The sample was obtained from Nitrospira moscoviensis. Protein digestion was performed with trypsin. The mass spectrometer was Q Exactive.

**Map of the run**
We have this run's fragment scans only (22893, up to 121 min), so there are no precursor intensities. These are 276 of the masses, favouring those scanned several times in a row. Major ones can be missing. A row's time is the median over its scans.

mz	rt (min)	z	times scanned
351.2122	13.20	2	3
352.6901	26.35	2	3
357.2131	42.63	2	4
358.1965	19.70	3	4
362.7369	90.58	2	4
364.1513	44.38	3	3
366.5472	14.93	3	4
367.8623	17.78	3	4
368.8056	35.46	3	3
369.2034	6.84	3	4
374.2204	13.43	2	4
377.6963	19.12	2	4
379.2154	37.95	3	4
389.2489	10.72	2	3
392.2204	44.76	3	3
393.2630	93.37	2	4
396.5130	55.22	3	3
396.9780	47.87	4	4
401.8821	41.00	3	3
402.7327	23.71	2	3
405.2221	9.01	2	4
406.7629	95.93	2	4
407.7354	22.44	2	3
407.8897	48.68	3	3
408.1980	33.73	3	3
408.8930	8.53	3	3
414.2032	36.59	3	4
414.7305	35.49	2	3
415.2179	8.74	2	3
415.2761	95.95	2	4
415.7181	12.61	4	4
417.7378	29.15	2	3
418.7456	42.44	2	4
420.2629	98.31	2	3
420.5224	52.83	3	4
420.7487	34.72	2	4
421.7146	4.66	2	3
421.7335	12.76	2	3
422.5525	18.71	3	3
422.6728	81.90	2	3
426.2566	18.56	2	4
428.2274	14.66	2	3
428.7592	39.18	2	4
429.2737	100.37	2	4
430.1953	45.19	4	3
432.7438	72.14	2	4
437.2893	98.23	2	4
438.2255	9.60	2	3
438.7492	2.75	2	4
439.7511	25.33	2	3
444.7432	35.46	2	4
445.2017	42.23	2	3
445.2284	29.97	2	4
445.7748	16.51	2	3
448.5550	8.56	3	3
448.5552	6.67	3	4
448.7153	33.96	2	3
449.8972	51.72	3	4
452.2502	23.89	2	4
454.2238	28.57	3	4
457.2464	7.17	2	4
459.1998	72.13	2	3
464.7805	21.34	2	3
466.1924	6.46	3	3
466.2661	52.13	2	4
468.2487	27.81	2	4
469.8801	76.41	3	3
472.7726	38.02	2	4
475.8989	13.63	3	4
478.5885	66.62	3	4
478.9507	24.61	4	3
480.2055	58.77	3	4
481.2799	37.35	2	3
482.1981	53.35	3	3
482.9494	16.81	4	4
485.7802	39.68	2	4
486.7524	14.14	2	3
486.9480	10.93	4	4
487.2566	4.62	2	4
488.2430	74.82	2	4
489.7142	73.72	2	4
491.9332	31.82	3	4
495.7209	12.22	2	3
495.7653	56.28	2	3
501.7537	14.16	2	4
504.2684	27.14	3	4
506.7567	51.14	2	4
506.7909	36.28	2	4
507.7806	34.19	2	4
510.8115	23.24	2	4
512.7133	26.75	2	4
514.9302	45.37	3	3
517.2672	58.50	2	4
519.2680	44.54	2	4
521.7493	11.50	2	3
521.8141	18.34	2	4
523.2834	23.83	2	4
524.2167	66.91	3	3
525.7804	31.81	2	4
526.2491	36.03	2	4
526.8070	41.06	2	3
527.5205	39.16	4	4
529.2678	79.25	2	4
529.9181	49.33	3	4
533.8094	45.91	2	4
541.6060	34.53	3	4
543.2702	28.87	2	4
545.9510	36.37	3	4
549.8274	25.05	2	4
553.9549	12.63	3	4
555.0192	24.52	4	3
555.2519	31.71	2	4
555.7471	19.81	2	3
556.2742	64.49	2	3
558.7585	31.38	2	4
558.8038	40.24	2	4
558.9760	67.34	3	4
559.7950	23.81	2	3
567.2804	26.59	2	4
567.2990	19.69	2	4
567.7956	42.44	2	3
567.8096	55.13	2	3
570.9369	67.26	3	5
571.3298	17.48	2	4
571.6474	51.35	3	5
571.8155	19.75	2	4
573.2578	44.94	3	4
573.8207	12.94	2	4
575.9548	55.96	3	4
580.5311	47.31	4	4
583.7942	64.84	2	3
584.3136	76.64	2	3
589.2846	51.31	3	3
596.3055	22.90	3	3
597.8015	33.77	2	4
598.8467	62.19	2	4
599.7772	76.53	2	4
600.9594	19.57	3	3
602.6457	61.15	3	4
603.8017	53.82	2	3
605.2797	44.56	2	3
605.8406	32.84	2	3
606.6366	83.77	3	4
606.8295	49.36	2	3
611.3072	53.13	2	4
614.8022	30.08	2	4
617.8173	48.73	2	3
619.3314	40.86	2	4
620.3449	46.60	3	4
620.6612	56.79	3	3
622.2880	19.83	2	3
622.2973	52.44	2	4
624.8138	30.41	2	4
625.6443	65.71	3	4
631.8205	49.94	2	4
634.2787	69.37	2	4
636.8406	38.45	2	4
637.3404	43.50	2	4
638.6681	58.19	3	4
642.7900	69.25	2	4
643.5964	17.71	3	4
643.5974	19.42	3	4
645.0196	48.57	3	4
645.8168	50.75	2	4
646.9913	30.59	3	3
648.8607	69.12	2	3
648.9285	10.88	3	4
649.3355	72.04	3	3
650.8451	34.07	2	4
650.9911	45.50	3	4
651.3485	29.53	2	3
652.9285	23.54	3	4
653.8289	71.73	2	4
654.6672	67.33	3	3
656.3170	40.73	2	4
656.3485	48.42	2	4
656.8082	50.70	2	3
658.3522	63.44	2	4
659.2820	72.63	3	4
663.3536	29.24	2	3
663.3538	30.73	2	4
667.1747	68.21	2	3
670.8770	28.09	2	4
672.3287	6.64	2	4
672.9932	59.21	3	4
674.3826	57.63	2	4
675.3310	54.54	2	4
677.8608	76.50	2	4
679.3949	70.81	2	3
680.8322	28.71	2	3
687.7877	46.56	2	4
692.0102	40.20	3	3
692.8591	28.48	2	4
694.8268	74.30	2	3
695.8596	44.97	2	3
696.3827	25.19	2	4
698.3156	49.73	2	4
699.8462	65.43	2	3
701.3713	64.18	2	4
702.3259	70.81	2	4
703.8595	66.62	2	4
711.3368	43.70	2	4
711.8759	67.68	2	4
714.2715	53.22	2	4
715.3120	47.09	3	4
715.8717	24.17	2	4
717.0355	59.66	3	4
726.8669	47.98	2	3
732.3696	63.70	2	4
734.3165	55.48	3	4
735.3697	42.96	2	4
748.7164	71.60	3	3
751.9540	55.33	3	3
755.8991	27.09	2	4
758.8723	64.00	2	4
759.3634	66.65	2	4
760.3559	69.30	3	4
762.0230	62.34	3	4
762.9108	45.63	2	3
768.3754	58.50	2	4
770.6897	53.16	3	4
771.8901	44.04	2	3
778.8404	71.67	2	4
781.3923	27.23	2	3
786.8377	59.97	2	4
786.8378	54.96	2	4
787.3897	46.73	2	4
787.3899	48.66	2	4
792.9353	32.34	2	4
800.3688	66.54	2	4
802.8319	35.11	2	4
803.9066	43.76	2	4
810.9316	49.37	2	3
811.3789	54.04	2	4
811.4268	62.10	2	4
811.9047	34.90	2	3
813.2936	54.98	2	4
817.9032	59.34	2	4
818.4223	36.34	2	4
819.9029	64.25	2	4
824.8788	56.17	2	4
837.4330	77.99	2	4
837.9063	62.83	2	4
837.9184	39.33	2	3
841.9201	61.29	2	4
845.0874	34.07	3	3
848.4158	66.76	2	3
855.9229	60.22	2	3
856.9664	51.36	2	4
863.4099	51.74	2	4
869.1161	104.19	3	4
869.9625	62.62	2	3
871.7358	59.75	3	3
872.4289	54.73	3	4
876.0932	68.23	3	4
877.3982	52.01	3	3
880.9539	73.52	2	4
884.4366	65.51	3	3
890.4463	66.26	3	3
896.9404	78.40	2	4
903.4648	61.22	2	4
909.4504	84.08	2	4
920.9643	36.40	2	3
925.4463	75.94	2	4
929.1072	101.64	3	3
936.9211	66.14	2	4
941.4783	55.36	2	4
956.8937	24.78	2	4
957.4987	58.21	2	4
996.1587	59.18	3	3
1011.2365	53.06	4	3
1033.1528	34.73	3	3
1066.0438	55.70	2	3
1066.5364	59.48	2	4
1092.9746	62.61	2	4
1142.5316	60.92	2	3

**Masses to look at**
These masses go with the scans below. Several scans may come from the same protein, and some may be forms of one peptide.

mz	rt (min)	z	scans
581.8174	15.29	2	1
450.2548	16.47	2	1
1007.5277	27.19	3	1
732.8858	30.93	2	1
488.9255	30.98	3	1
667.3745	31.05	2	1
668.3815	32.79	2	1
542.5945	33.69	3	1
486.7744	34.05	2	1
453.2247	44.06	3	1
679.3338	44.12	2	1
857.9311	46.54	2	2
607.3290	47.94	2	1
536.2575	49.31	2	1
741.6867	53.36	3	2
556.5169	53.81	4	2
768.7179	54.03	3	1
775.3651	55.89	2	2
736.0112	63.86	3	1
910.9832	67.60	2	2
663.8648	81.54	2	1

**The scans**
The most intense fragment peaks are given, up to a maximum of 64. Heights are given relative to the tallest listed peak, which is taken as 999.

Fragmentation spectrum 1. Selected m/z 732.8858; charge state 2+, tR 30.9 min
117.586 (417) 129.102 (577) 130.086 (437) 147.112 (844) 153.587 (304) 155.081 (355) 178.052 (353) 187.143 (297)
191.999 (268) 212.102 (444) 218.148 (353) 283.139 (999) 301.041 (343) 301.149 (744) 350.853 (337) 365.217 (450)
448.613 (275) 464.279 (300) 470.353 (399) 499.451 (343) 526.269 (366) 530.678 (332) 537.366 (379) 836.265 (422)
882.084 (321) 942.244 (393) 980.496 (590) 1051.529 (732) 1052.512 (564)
Putative peptide: AGATIASGKDEVFAK (prob. 99%)
Protein: Alanine dehydrogenase (ald, A0A0K2G9F4)
Assignments:
147.112,y1
218.148,y2
365.217,y3
464.279,y4
980.496,y9
1051.529,y10
526.269,y10^2+
301.149,b4
129.102,y1-H2O
130.086,y1-NH3
283.139,b4-H2O

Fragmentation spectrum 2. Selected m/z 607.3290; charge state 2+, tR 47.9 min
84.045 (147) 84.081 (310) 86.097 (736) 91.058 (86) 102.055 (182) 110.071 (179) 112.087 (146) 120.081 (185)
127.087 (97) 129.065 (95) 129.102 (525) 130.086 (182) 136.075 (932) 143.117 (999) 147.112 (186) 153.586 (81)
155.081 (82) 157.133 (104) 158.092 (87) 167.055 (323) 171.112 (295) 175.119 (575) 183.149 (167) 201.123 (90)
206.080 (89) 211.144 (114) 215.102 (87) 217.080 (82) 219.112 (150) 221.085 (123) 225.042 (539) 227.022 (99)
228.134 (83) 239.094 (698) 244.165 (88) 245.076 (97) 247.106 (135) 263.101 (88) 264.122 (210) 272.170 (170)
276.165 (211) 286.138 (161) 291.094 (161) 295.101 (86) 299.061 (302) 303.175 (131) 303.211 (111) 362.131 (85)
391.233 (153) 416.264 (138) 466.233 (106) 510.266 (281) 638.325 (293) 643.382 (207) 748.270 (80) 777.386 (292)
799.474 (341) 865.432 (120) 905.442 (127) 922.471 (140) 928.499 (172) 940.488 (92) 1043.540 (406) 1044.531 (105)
Putative peptide: AVDEGVNLLQR (prob. 99%)
Protein: LA2681-like HEPN domain-containing protein (NITMOv2_1941, A0A0K2GBN3)
Assignments:
175.119,y1
303.175,y2
416.264,y3
643.382,y5
799.474,y7
1043.540,y9
171.112,b2
286.138,b3
158.092,y1-NH3
143.117,a2
84.045,immonium E-H2O
86.097,immonium L/I
102.055,immonium E
112.087,immonium R-NH3

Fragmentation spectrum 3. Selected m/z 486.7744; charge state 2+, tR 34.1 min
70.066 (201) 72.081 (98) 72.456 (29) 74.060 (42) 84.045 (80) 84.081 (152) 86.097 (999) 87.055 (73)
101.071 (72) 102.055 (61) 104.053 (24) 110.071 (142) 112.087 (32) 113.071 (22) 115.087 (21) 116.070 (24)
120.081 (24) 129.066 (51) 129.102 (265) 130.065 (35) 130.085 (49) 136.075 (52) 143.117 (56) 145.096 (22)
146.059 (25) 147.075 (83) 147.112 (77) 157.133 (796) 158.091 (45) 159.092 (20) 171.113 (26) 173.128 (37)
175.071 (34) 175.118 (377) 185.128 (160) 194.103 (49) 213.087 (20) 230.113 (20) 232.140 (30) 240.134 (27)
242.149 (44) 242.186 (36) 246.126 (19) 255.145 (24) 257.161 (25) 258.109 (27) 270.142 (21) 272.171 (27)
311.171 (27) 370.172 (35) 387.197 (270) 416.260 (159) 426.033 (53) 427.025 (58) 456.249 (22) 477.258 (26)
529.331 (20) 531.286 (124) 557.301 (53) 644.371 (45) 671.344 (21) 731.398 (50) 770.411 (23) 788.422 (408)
Putative peptide: AIGSIDAAVR (prob. 99%)
Protein: ornithine cyclodeaminase (NITMOv2_0476, A0A0K2G8K6)
Assignments:
175.118,y1
416.260,y4
531.286,y5
644.371,y6
731.398,y7
788.422,y8
185.128,b2
242.149,b3
158.091,y1-NH3
257.161,y2-NH3
770.411,y8-H2O
311.171,b4-H2O
157.133,a2
143.117,int(IG-CO)
171.113,int(IG)
258.109,int(DAA)
72.081,immonium V
86.097,immonium L/I
112.087,immonium R-NH3

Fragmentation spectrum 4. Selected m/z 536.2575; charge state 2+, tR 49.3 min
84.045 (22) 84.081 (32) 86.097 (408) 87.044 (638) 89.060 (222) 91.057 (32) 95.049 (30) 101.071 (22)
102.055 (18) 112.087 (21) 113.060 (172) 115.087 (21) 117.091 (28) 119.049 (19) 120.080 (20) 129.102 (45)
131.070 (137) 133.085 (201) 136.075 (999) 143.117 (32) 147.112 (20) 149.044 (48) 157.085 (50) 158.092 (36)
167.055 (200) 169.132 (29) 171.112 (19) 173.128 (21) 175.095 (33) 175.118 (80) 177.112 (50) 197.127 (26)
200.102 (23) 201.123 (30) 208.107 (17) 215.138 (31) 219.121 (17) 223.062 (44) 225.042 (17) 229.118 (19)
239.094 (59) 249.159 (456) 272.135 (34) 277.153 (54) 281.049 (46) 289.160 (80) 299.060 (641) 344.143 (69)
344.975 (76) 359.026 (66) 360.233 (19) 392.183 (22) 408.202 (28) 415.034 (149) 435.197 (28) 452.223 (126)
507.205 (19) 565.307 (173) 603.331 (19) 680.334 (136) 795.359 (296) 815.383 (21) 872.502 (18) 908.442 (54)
Putative peptide: YLDDLYGGR (prob. 99%)
Protein: Alanine dehydrogenase (ald, A0A0K2G9F4)
Assignments:
175.118,y1
289.160,y3
452.223,y4
565.307,y5
680.334,y6
795.359,y7
908.442,y8
277.153,b2
392.183,b3
507.205,b4
158.092,y1-NH3
272.135,y3-NH3
435.197,y4-NH3
249.159,a2
201.123,int(LD-CO)
229.118,int(LD)
344.143,int(LDD)
86.097,immonium L/I
112.087,immonium R-NH3
136.075,immonium Y

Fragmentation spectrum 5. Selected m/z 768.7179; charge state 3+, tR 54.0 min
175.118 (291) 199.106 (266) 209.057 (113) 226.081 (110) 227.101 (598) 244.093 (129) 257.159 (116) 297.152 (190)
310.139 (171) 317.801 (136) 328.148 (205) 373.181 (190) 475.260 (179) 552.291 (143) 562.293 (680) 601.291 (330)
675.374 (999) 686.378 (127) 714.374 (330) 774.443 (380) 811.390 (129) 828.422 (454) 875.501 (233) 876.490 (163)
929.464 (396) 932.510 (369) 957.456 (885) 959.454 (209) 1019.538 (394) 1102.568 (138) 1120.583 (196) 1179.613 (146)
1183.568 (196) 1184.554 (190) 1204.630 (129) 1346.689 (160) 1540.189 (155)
Putative peptide: not identified
Part of the spectrum fits: RTDVEINEPETSGTVLSNVSR, 3+, precursor 768.38. Ions: y1 175.118, b3 373.181, y4 475.260, y5 562.293, b5 601.291, y6 675.374, b6 714.374, y7 774.443, b7 828.422, y9 932.510, y13 1346.689

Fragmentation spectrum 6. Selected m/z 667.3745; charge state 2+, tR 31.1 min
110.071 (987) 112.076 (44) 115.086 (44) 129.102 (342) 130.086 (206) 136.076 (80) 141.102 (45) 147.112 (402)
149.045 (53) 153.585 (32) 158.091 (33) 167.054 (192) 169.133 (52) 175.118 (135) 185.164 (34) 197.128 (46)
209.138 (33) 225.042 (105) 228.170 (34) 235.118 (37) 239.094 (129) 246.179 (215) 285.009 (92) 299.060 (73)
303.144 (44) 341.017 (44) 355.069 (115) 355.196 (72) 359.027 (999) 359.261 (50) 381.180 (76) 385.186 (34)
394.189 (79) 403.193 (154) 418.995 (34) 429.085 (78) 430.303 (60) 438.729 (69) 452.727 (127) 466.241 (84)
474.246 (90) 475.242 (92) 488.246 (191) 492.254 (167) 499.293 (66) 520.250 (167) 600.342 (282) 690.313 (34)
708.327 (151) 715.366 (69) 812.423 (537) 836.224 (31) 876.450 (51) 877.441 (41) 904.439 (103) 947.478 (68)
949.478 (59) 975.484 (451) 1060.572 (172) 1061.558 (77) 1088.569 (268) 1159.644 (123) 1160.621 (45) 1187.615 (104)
Putative peptide: YREASTPVALVK (prob. 99%)
Protein: Cobalt-precorrin-3B C(17)-methyltransferase (cbiH, A0A0K2GAP9)
Assignments:
147.112,y1
246.179,y2
359.261,y3
430.303,y4
520.250,b4
708.327,b6
403.193,b7^2+
904.439,b8
452.727,b8^2+
975.484,b9
488.246,b9^2+
1088.569,b10
129.102,y1-H2O
130.086,y1-NH3
228.170,y2-H2O
303.144,b2-NH3
690.313,b6-H2O
394.189,b7-H2O^2+
492.254,a4
876.450,a8
1060.572,a10
136.076,immonium Y

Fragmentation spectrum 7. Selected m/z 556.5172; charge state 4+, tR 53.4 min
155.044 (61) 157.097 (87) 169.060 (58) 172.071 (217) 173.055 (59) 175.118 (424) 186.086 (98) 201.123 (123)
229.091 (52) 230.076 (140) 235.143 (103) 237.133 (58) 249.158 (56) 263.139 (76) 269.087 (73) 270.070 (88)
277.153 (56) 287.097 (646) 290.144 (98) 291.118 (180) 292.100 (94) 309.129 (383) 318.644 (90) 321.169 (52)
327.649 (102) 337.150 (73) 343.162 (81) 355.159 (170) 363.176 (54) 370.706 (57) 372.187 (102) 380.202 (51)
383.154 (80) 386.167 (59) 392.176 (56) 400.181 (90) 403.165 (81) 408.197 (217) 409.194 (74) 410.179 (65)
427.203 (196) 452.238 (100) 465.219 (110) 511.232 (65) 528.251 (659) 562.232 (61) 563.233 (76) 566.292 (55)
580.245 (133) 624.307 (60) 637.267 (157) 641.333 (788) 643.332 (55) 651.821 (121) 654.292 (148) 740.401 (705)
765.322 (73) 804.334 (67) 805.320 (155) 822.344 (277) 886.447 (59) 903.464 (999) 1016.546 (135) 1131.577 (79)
Putative peptide: GNHVGDGQGVGNDIYVITHDR (prob. 95%)
Protein: Putative ferredoxin-like protein YfhL (yfhL, A0A0K2GAZ5)
Assignments:
175.118,y1
290.144,y2
427.203,y3
528.251,y4
641.333,y5
321.169,y5^2+
740.401,y6
370.706,y6^2+
903.464,y7
452.238,y7^2+
1016.546,y8
1131.577,y9
566.292,y9^2+
651.821,y11^2+
172.071,b2
309.129,b3
408.197,b4
465.219,b5
580.245,b6
637.267,b7
765.322,b8
822.344,b9
409.194,y3-H2O
410.179,y3-NH3
624.307,y5-NH3
155.044,b2-NH3
291.118,b3-H2O
292.100,b3-NH3
562.232,b6-H2O
804.334,b9-H2O
805.320,b9-NH3
403.165,b9-NH3^2+
380.202,a4
157.097,int(VG)
173.055,int(GD)
186.086,int(GQ)
230.076,int(ND)
235.143,int(YV-CO)
237.133,int(HV)
249.158,int(IY-CO)
263.139,int(YV)
277.153,int(IY)
287.097,int(GND)
343.162,int(NDI)
386.167,int(VGND)
400.181,int(GNDI)

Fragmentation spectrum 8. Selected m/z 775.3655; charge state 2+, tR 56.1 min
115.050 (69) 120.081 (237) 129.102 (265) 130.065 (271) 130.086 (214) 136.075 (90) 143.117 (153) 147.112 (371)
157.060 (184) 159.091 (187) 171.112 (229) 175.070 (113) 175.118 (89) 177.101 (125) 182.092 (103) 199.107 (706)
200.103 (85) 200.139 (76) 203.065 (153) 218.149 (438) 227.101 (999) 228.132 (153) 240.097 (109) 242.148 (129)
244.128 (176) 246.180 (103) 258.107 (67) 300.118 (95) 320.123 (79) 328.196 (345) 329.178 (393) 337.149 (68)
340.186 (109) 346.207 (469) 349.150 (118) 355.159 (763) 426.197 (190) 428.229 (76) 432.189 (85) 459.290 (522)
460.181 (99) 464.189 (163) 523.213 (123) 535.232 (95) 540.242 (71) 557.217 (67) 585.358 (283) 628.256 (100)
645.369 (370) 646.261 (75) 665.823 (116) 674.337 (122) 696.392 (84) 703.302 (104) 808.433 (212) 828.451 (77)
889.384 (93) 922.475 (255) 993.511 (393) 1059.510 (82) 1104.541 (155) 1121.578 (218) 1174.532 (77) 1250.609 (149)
Putative peptide: SDPEQANYWIQAK (prob. 99%)
Protein: Putative Lipoprotein, TraT related (NITMOv2_4832, A0A0K2GJR9)
Assignments:
147.112,y1
218.149,y2
346.207,y3
459.290,y4
645.369,y5
808.433,y6
922.475,y7
993.511,y8
1121.578,y9
1250.609,y10
674.337,y11^2+
203.065,b2
300.118,b3
557.217,b5
628.256,b6
129.102,y1-H2O
130.086,y1-NH3
200.139,y2-H2O
328.196,y3-H2O
329.178,y3-NH3
1104.541,y9-NH3
665.823,y11-NH3^2+
175.070,a2
199.107,int(PE-CO)
200.103,int(QA)
227.101,int(PE)
240.097,int(EQ-H2O)
242.148,int(IQ)
258.107,int(EQ)
337.149,int(PEQ-H2O)
349.150,int(ANY)
355.159,int(PEQ)
426.197,int(PEQA)
428.229,int(WIQ)
464.189,int(NYW)
535.232,int(ANYW)
540.242,int(PEQAN)
703.302,int(PEQANY)
136.075,immonium Y
159.091,immonium W
Probably mixed in: VAGFDC[Carbamidomethyl]ADQPLEVK, 2+, precursor 774.87. Ions: b2 171.112, b3 228.132, y2 246.180, y5 585.358, y9 1059.510, y10 1174.532

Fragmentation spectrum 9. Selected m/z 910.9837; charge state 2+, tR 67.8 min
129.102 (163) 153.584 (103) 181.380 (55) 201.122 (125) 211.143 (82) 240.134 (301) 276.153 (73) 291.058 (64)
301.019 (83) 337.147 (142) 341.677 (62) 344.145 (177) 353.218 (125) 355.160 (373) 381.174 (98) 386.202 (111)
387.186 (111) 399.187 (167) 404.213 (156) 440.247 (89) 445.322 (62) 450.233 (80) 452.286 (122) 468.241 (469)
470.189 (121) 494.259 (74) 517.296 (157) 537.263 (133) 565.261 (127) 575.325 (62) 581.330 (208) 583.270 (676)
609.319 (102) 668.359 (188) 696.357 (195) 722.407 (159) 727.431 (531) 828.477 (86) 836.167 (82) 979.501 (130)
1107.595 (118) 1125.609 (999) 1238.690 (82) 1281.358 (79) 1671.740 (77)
Putative peptide: [Gln->pyro-Glu]-QKDLDIPEATPIIQEK (prob. 99%)
Protein: Putative Lipoprotein, TraT related (NITMOv2_4832, A0A0K2GJR9)
Assignments:
276.153,y2
404.213,y3
517.296,y4
727.431,y6
828.477,y7
1125.609,y10
1238.690,y11
240.134,b2
355.160,b3
468.241,b4
583.270,b5
696.357,b6
129.102,y1-H2O
386.202,y3-H2O
387.186,y3-NH3
1107.595,y10-H2O
668.359,y12-H2O^2+
337.147,b3-H2O
450.233,b4-H2O
565.261,b5-H2O
440.247,a4
211.143,int(IP)
344.145,int(DLD)
399.187,int(PEAT)
452.286,int(PIIQ)
581.330,int(PIIQE)
609.319,int(PEATPI)

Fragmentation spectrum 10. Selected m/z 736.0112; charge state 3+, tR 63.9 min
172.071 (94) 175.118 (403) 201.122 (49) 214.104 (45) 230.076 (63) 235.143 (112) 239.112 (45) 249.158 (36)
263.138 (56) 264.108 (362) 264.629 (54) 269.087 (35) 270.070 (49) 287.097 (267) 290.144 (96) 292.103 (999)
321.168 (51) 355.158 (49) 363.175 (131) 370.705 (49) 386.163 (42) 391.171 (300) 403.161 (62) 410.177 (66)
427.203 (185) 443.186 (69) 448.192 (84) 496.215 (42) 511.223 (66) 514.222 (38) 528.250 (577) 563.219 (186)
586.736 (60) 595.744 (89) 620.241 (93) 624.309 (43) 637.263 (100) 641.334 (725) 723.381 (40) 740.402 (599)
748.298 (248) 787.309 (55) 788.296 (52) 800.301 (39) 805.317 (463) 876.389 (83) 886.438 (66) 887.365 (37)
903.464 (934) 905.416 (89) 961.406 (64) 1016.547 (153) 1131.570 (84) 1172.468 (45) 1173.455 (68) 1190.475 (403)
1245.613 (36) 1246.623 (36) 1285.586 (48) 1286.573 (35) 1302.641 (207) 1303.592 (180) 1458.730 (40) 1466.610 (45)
Putative peptide: none found

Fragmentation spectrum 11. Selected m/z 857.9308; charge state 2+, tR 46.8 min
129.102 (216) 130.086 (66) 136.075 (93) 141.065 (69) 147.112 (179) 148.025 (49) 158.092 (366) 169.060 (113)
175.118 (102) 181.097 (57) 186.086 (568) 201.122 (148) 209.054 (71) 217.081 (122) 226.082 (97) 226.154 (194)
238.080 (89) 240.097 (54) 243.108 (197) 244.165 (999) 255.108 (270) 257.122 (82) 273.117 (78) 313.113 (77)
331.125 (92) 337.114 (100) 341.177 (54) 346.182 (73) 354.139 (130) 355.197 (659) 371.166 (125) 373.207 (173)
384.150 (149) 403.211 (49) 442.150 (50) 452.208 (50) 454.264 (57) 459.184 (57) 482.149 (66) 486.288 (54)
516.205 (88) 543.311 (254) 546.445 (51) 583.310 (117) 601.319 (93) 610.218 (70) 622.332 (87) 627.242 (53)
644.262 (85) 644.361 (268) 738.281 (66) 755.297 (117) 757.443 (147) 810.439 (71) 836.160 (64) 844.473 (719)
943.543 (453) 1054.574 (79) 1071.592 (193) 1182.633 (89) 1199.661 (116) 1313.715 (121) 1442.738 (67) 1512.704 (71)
Putative peptide: NASENQQVSLTGIEPK (prob. 99%)
Protein: Putative Lipoprotein, TraT related (NITMOv2_4832, A0A0K2GJR9)
Assignments:
147.112,y1
244.165,y2
373.207,y3
486.288,y4
543.311,y5
644.361,y6
757.443,y7
844.473,y8
943.543,y9
1071.592,y10
1199.661,y11
1313.715,y12
1442.738,y13
186.086,b2
273.117,b3
516.205,b5
644.262,b6
129.102,y1-H2O
130.086,y1-NH3
226.154,y2-H2O
355.197,y3-H2O
1054.574,y10-NH3
1182.633,y11-NH3
169.060,b2-NH3
255.108,b3-H2O
384.150,b4-H2O
627.242,b6-NH3
755.297,b7-NH3
158.092,a2
201.122,int(SL)
217.081,int(SE)
243.108,int(NQ)
257.122,int(QQ)
313.113,int(SEN-H2O)
331.125,int(SEN)
371.166,int(NQQ)
459.184,int(SENQ)

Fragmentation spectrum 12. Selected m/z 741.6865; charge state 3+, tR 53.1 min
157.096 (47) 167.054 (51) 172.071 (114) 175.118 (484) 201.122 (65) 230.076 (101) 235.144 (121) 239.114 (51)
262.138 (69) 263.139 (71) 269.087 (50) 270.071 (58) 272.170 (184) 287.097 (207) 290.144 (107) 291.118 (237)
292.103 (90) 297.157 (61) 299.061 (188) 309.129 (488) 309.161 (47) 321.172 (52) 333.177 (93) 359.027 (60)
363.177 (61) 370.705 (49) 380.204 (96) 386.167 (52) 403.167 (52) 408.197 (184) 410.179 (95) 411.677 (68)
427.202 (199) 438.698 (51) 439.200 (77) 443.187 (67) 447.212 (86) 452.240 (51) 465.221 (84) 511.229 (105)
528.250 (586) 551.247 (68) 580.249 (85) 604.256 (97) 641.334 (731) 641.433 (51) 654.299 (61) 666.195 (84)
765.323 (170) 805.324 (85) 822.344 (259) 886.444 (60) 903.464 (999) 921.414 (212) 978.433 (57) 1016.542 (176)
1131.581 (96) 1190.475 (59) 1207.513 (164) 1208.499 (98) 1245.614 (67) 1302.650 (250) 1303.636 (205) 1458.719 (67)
Same neutral mass as scan 7, at another charge and at about the same time. The peaks in common include scan 7's y4, y5, y5^2+, y6^2+, y7, y7^2+, y8 and y9.
Putative peptide: GNHVGDGQGVGNDIYVITHDR (prob. 90%); else GNHVGDGQGVGDNIYVITHDR (prob. 10%)
Another sequence also explains some of the peaks.
Protein: Putative ferredoxin-like protein YfhL (yfhL, A0A0K2GAZ5)
Assignments (first sequence):
175.118,y1
290.144,y2
427.202,y3
528.250,y4
641.334,y5
321.172,y5^2+
370.705,y6^2+
903.464,y7
452.240,y7^2+
1016.542,y8
1131.581,y9
1245.614,y10
1302.650,y11
1458.719,y13
172.071,b2
309.129,b3
408.197,b4
465.221,b5
580.249,b6
765.323,b8
822.344,b9
411.677,b9^2+
921.414,b10
978.433,b11
1207.513,b13
604.256,b13^2+
410.179,y3-NH3
511.229,y4-NH3
886.444,y7-NH3
291.118,b3-H2O
292.103,b3-NH3
447.212,b5-H2O
805.324,b9-NH3
403.167,b9-NH3^2+
1190.475,b13-NH3
380.204,a4
157.096,int(VG)
230.076,int(ND)
235.144,int(YV-CO)
239.114,int(TH)
263.139,int(YV)
287.097,int(GND)
386.167,int(VGND)

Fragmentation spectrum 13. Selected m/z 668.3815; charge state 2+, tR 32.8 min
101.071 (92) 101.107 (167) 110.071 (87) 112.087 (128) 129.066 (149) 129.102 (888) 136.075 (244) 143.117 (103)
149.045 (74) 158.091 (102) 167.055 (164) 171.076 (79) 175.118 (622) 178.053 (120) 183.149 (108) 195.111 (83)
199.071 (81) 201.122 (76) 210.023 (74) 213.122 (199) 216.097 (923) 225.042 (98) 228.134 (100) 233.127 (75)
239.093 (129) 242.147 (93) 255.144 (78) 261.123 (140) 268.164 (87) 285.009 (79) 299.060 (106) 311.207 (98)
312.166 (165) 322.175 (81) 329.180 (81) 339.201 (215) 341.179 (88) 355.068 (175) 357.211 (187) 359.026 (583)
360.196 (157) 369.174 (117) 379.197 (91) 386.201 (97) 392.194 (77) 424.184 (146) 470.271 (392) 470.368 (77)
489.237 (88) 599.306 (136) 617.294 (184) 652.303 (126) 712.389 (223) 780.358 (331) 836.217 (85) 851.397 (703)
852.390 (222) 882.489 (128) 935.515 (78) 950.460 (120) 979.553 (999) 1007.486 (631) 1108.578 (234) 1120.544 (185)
Putative peptide: KVEPGLLEPTPR (prob. 99%)
Protein: tRNA (adenine(58)-N(1))-methyltransferase TrmI (trmI, A0A0K2G779)
Assignments:
175.118,y1
470.271,y4
599.306,y5
712.389,y6
882.489,y8
979.553,y9
1108.578,y10
357.211,b3
158.091,y1-NH3
255.144,y2-NH3
339.201,b3-H2O
101.107,a1
268.164,int(PGL)
112.087,immonium R-NH3
Probably mixed in: TNLGVAYQEQGR, 2+, precursor 668.33. Ions: b2 216.097, b3 329.180, y3 360.196, b4 386.201, y4 489.237, y5 617.294, y6 780.358, y7 851.397, y8 950.460, y9 1007.486

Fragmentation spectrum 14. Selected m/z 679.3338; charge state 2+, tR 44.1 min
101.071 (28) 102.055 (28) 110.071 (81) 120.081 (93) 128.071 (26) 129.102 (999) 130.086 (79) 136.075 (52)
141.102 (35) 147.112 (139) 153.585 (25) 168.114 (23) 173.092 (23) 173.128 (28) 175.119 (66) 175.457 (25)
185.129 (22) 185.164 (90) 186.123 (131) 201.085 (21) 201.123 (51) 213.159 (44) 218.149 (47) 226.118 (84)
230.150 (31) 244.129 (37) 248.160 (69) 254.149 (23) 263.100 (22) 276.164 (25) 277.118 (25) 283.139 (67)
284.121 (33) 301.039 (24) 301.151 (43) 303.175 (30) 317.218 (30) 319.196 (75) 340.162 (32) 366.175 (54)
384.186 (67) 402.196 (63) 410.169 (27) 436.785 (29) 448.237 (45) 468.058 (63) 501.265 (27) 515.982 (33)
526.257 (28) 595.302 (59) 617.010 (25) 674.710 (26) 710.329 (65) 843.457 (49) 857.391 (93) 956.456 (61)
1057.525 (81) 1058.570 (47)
Putative peptide: GDKTVFDFEATK (prob. 98%)
Protein: Cytochrome c-552/4 domain-containing protein (NITMOv2_3614, A0A0K2GGD7)
Assignments:
147.112,y1
248.160,y2
319.196,y3
448.237,y4
595.302,y5
710.329,y6
857.391,y7
956.456,y8
1057.525,y9
301.151,b3
402.196,b4
501.265,b5
129.102,y1-H2O
130.086,y1-NH3
230.150,y2-H2O
283.139,b3-H2O
284.121,b3-NH3
384.186,b4-H2O
410.169,int(FDF)
102.055,immonium E
120.081,immonium F

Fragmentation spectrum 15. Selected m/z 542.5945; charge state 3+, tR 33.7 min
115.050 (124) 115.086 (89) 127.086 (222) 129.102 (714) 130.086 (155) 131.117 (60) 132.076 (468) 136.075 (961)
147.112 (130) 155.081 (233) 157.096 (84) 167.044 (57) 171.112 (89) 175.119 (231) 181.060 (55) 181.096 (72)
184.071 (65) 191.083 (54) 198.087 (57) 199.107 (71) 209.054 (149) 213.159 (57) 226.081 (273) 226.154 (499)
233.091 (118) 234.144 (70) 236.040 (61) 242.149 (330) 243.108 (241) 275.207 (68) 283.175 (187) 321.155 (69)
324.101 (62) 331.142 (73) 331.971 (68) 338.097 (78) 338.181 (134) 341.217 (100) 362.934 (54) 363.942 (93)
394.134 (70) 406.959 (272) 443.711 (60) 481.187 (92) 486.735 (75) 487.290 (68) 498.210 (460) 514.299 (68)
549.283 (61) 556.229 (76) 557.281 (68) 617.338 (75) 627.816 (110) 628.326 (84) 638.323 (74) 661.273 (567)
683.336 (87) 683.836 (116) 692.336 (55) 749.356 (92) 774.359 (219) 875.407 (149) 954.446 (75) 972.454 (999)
Putative peptide: NQEGPKPTLYC[Carbamidomethyl]YR (prob. 99%)
Protein: Lipoprotein SmpA/OmlA domain-containing protein (NITMOv2_4805, A0A0K2GJP1)
Assignments:
175.119,y1
338.181,y2
498.210,y3
661.273,y4
331.142,y4^2+
774.359,y5
875.407,y6
972.454,y7
486.735,y7^2+
627.816,y10^2+
692.336,y11^2+
243.108,b2
321.155,y2-NH3
481.187,y3-NH3
954.446,y7-H2O
683.336,y11-H2O^2+
226.081,b2-NH3
127.086,int(GP-CO)
155.081,int(GP)
171.112,int(PT-CO)
181.096,int(PT-H2O)
199.107,int(PT)
226.154,int(PK)
283.175,int(GPK)
324.101,int(YC[Carbamidomethyl])
136.075,immonium Y
683.836,y11-H2O^2+ 13C

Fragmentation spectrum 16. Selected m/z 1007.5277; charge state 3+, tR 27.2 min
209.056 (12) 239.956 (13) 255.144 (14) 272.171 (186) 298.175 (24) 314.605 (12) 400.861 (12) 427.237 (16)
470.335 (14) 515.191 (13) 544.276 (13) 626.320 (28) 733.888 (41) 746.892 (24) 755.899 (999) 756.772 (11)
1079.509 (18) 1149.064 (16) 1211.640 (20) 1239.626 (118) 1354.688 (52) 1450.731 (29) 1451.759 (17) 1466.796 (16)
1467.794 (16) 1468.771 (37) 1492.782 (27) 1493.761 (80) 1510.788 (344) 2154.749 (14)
Putative peptide: VLEDTVLKPEETRVETFTFPTPKDTK (prob. 60%)
Protein: Cytochrome c-552/4 domain-containing protein (NITMOv2_3614, A0A0K2GGD7), if the peptide is right
Assignments:
1354.688,b12
1510.788,b13
755.899,b13^2+
1492.782,b13-H2O
1493.761,b13-NH3
746.892,b13-H2O^2+

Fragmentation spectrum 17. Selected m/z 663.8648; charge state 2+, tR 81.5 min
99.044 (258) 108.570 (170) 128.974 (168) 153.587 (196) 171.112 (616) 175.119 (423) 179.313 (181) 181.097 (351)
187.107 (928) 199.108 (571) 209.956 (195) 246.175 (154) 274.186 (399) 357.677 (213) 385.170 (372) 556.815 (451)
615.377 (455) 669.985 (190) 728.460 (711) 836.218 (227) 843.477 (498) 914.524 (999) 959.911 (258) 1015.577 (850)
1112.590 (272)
Putative peptide: DVPTADLVELVR (prob. 99%)
Protein: Thiamine-phosphate synthase (thiE, A0A0K2GG85)
Assignments:
175.119,y1
274.186,y2
615.377,y5
728.460,y6
843.477,y7
914.524,y8
1015.577,y9
556.815,y10^2+
187.107,a2
171.112,int(PT-CO)
181.097,int(PT-H2O)
199.108,int(PT)
385.170,int(PTAD)

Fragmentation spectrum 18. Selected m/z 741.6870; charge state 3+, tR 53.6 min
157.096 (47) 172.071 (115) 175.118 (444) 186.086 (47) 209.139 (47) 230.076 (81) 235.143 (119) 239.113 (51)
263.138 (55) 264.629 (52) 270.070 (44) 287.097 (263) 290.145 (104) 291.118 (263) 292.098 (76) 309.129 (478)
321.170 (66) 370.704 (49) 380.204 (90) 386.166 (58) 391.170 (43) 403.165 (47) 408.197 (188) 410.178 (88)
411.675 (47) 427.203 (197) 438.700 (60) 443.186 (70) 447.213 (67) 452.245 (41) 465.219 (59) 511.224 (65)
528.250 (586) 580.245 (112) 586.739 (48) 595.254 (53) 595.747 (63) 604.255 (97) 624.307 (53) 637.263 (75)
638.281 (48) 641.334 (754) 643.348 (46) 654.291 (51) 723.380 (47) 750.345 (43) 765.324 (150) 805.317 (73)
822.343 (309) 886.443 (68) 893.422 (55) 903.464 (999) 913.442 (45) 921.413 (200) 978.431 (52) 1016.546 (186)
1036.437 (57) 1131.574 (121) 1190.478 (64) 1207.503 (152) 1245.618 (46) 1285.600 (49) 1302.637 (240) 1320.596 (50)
The same neutral mass as scan 7, in a different charge state and at about the same time. Shared peaks include scan 7's y3, y4, y5, y5^2+, y6^2+, y7, y8 and y9.
Putative peptide: GNHVGDGQGVGNDIYVITHDR (prob. 95%)
Protein: Putative ferredoxin-like protein YfhL (yfhL, A0A0K2GAZ5)
Assignments:
175.118,y1
290.145,y2
427.203,y3
528.250,y4
264.629,y4^2+
641.334,y5
321.170,y5^2+
370.704,y6^2+
903.464,y7
1016.546,y8
1131.574,y9
1245.618,y10
1302.637,y11
172.071,b2
309.129,b3
408.197,b4
465.219,b5
580.245,b6
637.263,b7
765.324,b8
822.343,b9
411.675,b9^2+
921.413,b10
978.431,b11
1207.503,b13
604.255,b13^2+
1320.596,b14
410.178,y3-NH3
511.224,y4-NH3
624.307,y5-NH3
723.380,y6-NH3
886.443,y7-NH3
1285.600,y11-NH3
291.118,b3-H2O
391.170,b4-NH3
447.213,b5-H2O
805.317,b9-NH3
403.165,b9-NH3^2+
1190.478,b13-NH3
595.254,b13-H2O^2+
595.747,b13-NH3^2+
380.204,a4
893.422,a10
157.096,int(VG)
186.086,int(GQ)
230.076,int(ND)
235.143,int(YV-CO)
239.113,int(TH)
263.138,int(YV)
287.097,int(GND)
386.166,int(VGND)

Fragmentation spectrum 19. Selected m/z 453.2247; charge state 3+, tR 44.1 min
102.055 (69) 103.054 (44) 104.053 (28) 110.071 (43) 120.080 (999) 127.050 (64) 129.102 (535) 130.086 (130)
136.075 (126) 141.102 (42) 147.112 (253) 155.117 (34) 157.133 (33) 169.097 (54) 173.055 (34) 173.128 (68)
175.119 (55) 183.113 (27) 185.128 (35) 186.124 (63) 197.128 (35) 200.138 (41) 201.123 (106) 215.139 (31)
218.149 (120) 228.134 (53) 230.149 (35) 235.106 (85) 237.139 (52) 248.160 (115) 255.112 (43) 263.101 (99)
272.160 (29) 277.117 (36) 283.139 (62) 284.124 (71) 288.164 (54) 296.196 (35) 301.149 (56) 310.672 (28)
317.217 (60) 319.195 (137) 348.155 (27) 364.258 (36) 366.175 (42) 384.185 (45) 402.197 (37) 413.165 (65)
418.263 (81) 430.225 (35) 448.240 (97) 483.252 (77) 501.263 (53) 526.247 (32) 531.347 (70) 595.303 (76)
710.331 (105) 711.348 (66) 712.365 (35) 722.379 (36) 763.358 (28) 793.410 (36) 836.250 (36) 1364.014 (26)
Same neutral mass as scan 14, at another charge and at about the same time. The peaks in common include that scan's b4, b5, y1, y2, y3, y4, y5 and y6.
Putative peptide: GDKTVFDFEATK (prob. 99%)
Protein: Cytochrome c-552/4 domain-containing protein (NITMOv2_3614, A0A0K2GGD7)
Assignments:
147.112,y1
248.160,y2
319.195,y3
448.240,y4
595.303,y5
710.331,y6
173.055,b2
301.149,b3
402.197,b4
501.263,b5
763.358,b7
129.102,y1-H2O
130.086,y1-NH3
230.149,y2-H2O
430.225,y4-H2O
283.139,b3-H2O
284.124,b3-NH3
384.185,b4-H2O
483.252,b5-H2O
173.128,int(TV-CO)
183.113,int(TV-H2O)
201.123,int(TV)
235.106,int(FD-CO)
263.101,int(FD)
277.117,int(FE)
348.155,int(FEA)
102.055,immonium E
120.080,immonium F

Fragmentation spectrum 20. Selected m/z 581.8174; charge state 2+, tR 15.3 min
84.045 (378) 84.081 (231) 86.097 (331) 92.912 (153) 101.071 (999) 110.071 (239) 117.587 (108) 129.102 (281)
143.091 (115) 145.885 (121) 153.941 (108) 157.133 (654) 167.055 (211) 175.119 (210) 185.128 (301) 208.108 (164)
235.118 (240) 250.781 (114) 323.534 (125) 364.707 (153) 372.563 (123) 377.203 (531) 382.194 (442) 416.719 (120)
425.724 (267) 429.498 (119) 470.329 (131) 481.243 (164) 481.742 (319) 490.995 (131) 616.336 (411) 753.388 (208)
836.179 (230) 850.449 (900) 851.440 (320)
Putative peptide: AIQPHGAAIER (prob. 99%)
Protein: ornithine cyclodeaminase (NITMOv2_0476, A0A0K2G8K6)
Assignments:
175.119,y1
616.336,y6
753.388,y7
377.203,y7^2+
850.449,y8
425.724,y8^2+
185.128,b2
416.719,y8-H2O^2+
481.243,y9-NH3^2+
157.133,a2
235.118,int(PH)
84.045,immonium E-H2O
86.097,immonium L/I
101.071,immonium Q
110.071,immonium H

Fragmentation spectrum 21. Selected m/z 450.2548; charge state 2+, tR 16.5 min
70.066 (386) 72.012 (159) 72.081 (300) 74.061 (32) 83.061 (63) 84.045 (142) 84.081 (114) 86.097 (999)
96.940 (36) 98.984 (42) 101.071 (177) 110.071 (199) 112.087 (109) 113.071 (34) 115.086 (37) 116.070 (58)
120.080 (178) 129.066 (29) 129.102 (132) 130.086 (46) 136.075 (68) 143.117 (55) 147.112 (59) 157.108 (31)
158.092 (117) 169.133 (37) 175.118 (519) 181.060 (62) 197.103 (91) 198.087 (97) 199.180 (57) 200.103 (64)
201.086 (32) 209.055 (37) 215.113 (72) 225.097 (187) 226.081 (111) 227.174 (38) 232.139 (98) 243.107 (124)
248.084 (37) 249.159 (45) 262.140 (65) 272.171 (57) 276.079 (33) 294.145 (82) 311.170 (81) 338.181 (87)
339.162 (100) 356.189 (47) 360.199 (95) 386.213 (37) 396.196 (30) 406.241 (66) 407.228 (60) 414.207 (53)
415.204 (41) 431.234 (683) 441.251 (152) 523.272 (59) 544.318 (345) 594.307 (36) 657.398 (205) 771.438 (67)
Putative peptide: QNLIAQGR (prob. 99%)
Protein: Na+-translocating membrane potential-generating system MpsC domain-containing protein (NITMOv2_4852, A0A0K2GJU0)
Assignments:
175.118,y1
232.139,y2
360.199,y3
431.234,y4
544.318,y5
657.398,y6
771.438,y7
243.107,b2
356.189,b3
157.108,y1-H2O
158.092,y1-NH3
414.207,y4-NH3
225.097,b2-H2O
226.081,b2-NH3
338.181,b3-H2O
339.162,b3-NH3
101.071,a1
215.113,a2
441.251,precursor-H2O^2+
199.180,int(LI-CO)
200.103,int(AQ)
227.174,int(LI)
84.045,immonium Q-NH3
86.097,immonium L/I
112.087,immonium R-NH3

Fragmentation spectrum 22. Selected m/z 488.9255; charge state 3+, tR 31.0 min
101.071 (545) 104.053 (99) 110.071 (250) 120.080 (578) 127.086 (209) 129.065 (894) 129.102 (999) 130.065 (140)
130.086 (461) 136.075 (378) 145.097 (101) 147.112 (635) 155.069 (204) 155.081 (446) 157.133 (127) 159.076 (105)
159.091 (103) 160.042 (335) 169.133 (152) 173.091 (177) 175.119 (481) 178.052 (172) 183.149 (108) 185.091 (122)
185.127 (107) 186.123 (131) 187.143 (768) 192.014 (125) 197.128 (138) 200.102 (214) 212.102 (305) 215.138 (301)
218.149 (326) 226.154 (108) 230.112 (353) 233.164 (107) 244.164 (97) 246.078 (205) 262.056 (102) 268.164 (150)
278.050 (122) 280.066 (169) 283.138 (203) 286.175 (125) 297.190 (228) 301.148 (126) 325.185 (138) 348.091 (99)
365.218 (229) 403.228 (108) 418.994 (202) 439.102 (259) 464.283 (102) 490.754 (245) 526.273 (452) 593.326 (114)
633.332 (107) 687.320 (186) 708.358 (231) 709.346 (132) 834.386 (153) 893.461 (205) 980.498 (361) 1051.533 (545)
Same neutral mass as scan 1, in a different charge state and at about the same time. Shared peaks include that scan's b4, y1, y2, y3, y4, y9, y10 and y10^2+.
Putative peptide: AGATIASGKDEVFAK (prob. 99%)
Protein: Alanine dehydrogenase (ald, A0A0K2G9F4)
Assignments:
147.112,y1
218.149,y2
365.218,y3
464.283,y4
593.326,y5
708.358,y6
893.461,y8
980.498,y9
490.754,y9^2+
1051.533,y10
526.273,y10^2+
633.332,y12^2+
129.065,b2
200.102,b3
301.148,b4
129.102,y1-H2O
130.086,y1-NH3
283.138,b4-H2O
101.071,a2
145.097,int(AT-CO)
155.081,int(AT-H2O)
157.133,int(IA-CO)
159.076,int(AS)
173.091,int(AT)
185.127,int(IA)
186.123,int(GK)
187.143,int(TI-CO)
197.128,int(TI-H2O)
212.102,int(GAT-H2O)
215.138,int(TI)
230.112,int(GAT)
268.164,int(ATI-H2O)
286.175,int(ATI)
120.080,immonium F

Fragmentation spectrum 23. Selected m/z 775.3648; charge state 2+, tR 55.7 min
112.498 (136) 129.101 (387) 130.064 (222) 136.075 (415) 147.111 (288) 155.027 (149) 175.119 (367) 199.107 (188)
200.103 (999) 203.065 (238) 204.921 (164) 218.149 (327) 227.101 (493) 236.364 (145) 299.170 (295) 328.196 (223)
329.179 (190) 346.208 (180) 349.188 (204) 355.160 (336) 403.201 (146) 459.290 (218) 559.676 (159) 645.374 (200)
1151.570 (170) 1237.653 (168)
Same precursor as scan 8 and at about the same time. Recurring here: that scan's b2, y1, y2, y3, y4 and y5.
Putative peptide: SDPEQANYWIQAK (prob. 99%)
Protein: Putative Lipoprotein, TraT related (NITMOv2_4832, A0A0K2GJR9)
Assignments:
147.111,y1
218.149,y2
346.208,y3
459.290,y4
645.374,y5
203.065,b2
129.101,y1-H2O
328.196,y3-H2O
329.179,y3-NH3
355.160,int(PEQ)
136.075,immonium Y

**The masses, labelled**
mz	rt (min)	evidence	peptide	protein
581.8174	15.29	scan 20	AIQPHGAAIER	ornithine cyclodeaminase (A0A0K2G8K6)
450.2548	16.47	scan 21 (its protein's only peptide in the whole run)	QNLIAQGR	Na+-translocating membrane potential-generating system MpsC domain-containing protein (A0A0K2GJU0) (rests on one peptide)
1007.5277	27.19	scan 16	VLEDTVLKPEETRVETFTFPTPKDTK (uncertain)	Cytochrome c-552/4 domain-containing protein (A0A0K2GGD7), if the peptide is right
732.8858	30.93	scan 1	AGATIASGKDEVFAK	ald
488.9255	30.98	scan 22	AGATIASGKDEVFAK	ald
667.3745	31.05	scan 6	YREASTPVALVK	cbiH
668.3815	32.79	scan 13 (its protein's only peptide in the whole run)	KVEPGLLEPTPR	trmI (rests on one peptide)
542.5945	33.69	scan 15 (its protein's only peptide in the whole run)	NQEGPKPTLYC[Carbamidomethyl]YR	Lipoprotein SmpA/OmlA domain-containing protein (A0A0K2GJP1) (rests on one peptide)
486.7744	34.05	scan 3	AIGSIDAAVR	ornithine cyclodeaminase (A0A0K2G8K6)
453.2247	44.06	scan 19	GDKTVFDFEATK	Cytochrome c-552/4 domain-containing protein (A0A0K2GGD7)
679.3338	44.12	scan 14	GDKTVFDFEATK	Cytochrome c-552/4 domain-containing protein (A0A0K2GGD7)
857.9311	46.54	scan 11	NASENQQVSLTGIEPK	Putative Lipoprotein, TraT related (A0A0K2GJR9)
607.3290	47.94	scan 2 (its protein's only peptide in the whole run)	AVDEGVNLLQR	LA2681-like HEPN domain-containing protein (A0A0K2GBN3) (rests on one peptide)
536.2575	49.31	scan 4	YLDDLYGGR	ald
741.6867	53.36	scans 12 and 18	GNHVGDGQGVGNDIYVITHDR	yfhL
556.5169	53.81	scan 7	GNHVGDGQGVGNDIYVITHDR	yfhL
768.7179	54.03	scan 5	not assigned	-
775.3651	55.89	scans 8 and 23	SDPEQANYWIQAK	Putative Lipoprotein, TraT related (A0A0K2GJR9)
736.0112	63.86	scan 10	not assigned	-
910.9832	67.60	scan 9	[Gln->pyro-Glu]-QKDLDIPEATPIIQEK	Putative Lipoprotein, TraT related (A0A0K2GJR9)
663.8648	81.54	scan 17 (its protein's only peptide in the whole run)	DVPTADLVELVR	thiE (rests on one peptide)

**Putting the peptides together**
- Scans 1, 4 and 22: 2 peptides of Alanine dehydrogenase (ald, A0A0K2G9F4). These scans cover residues 53-67 and 206-214 of its 367 residues.
- Scans 3 and 20: 2 peptides of ornithine cyclodeaminase (NITMOv2_0476, A0A0K2G8K6). These scans cover residues 69-79 and 285-294 of its 414 residues.
- Scans 8, 9, 11 and 23: 3 peptides of Putative Lipoprotein, TraT related (NITMOv2_4832, A0A0K2GJR9). These scans cover residues 45-60, 70-82 and 201-216 of its 225 residues.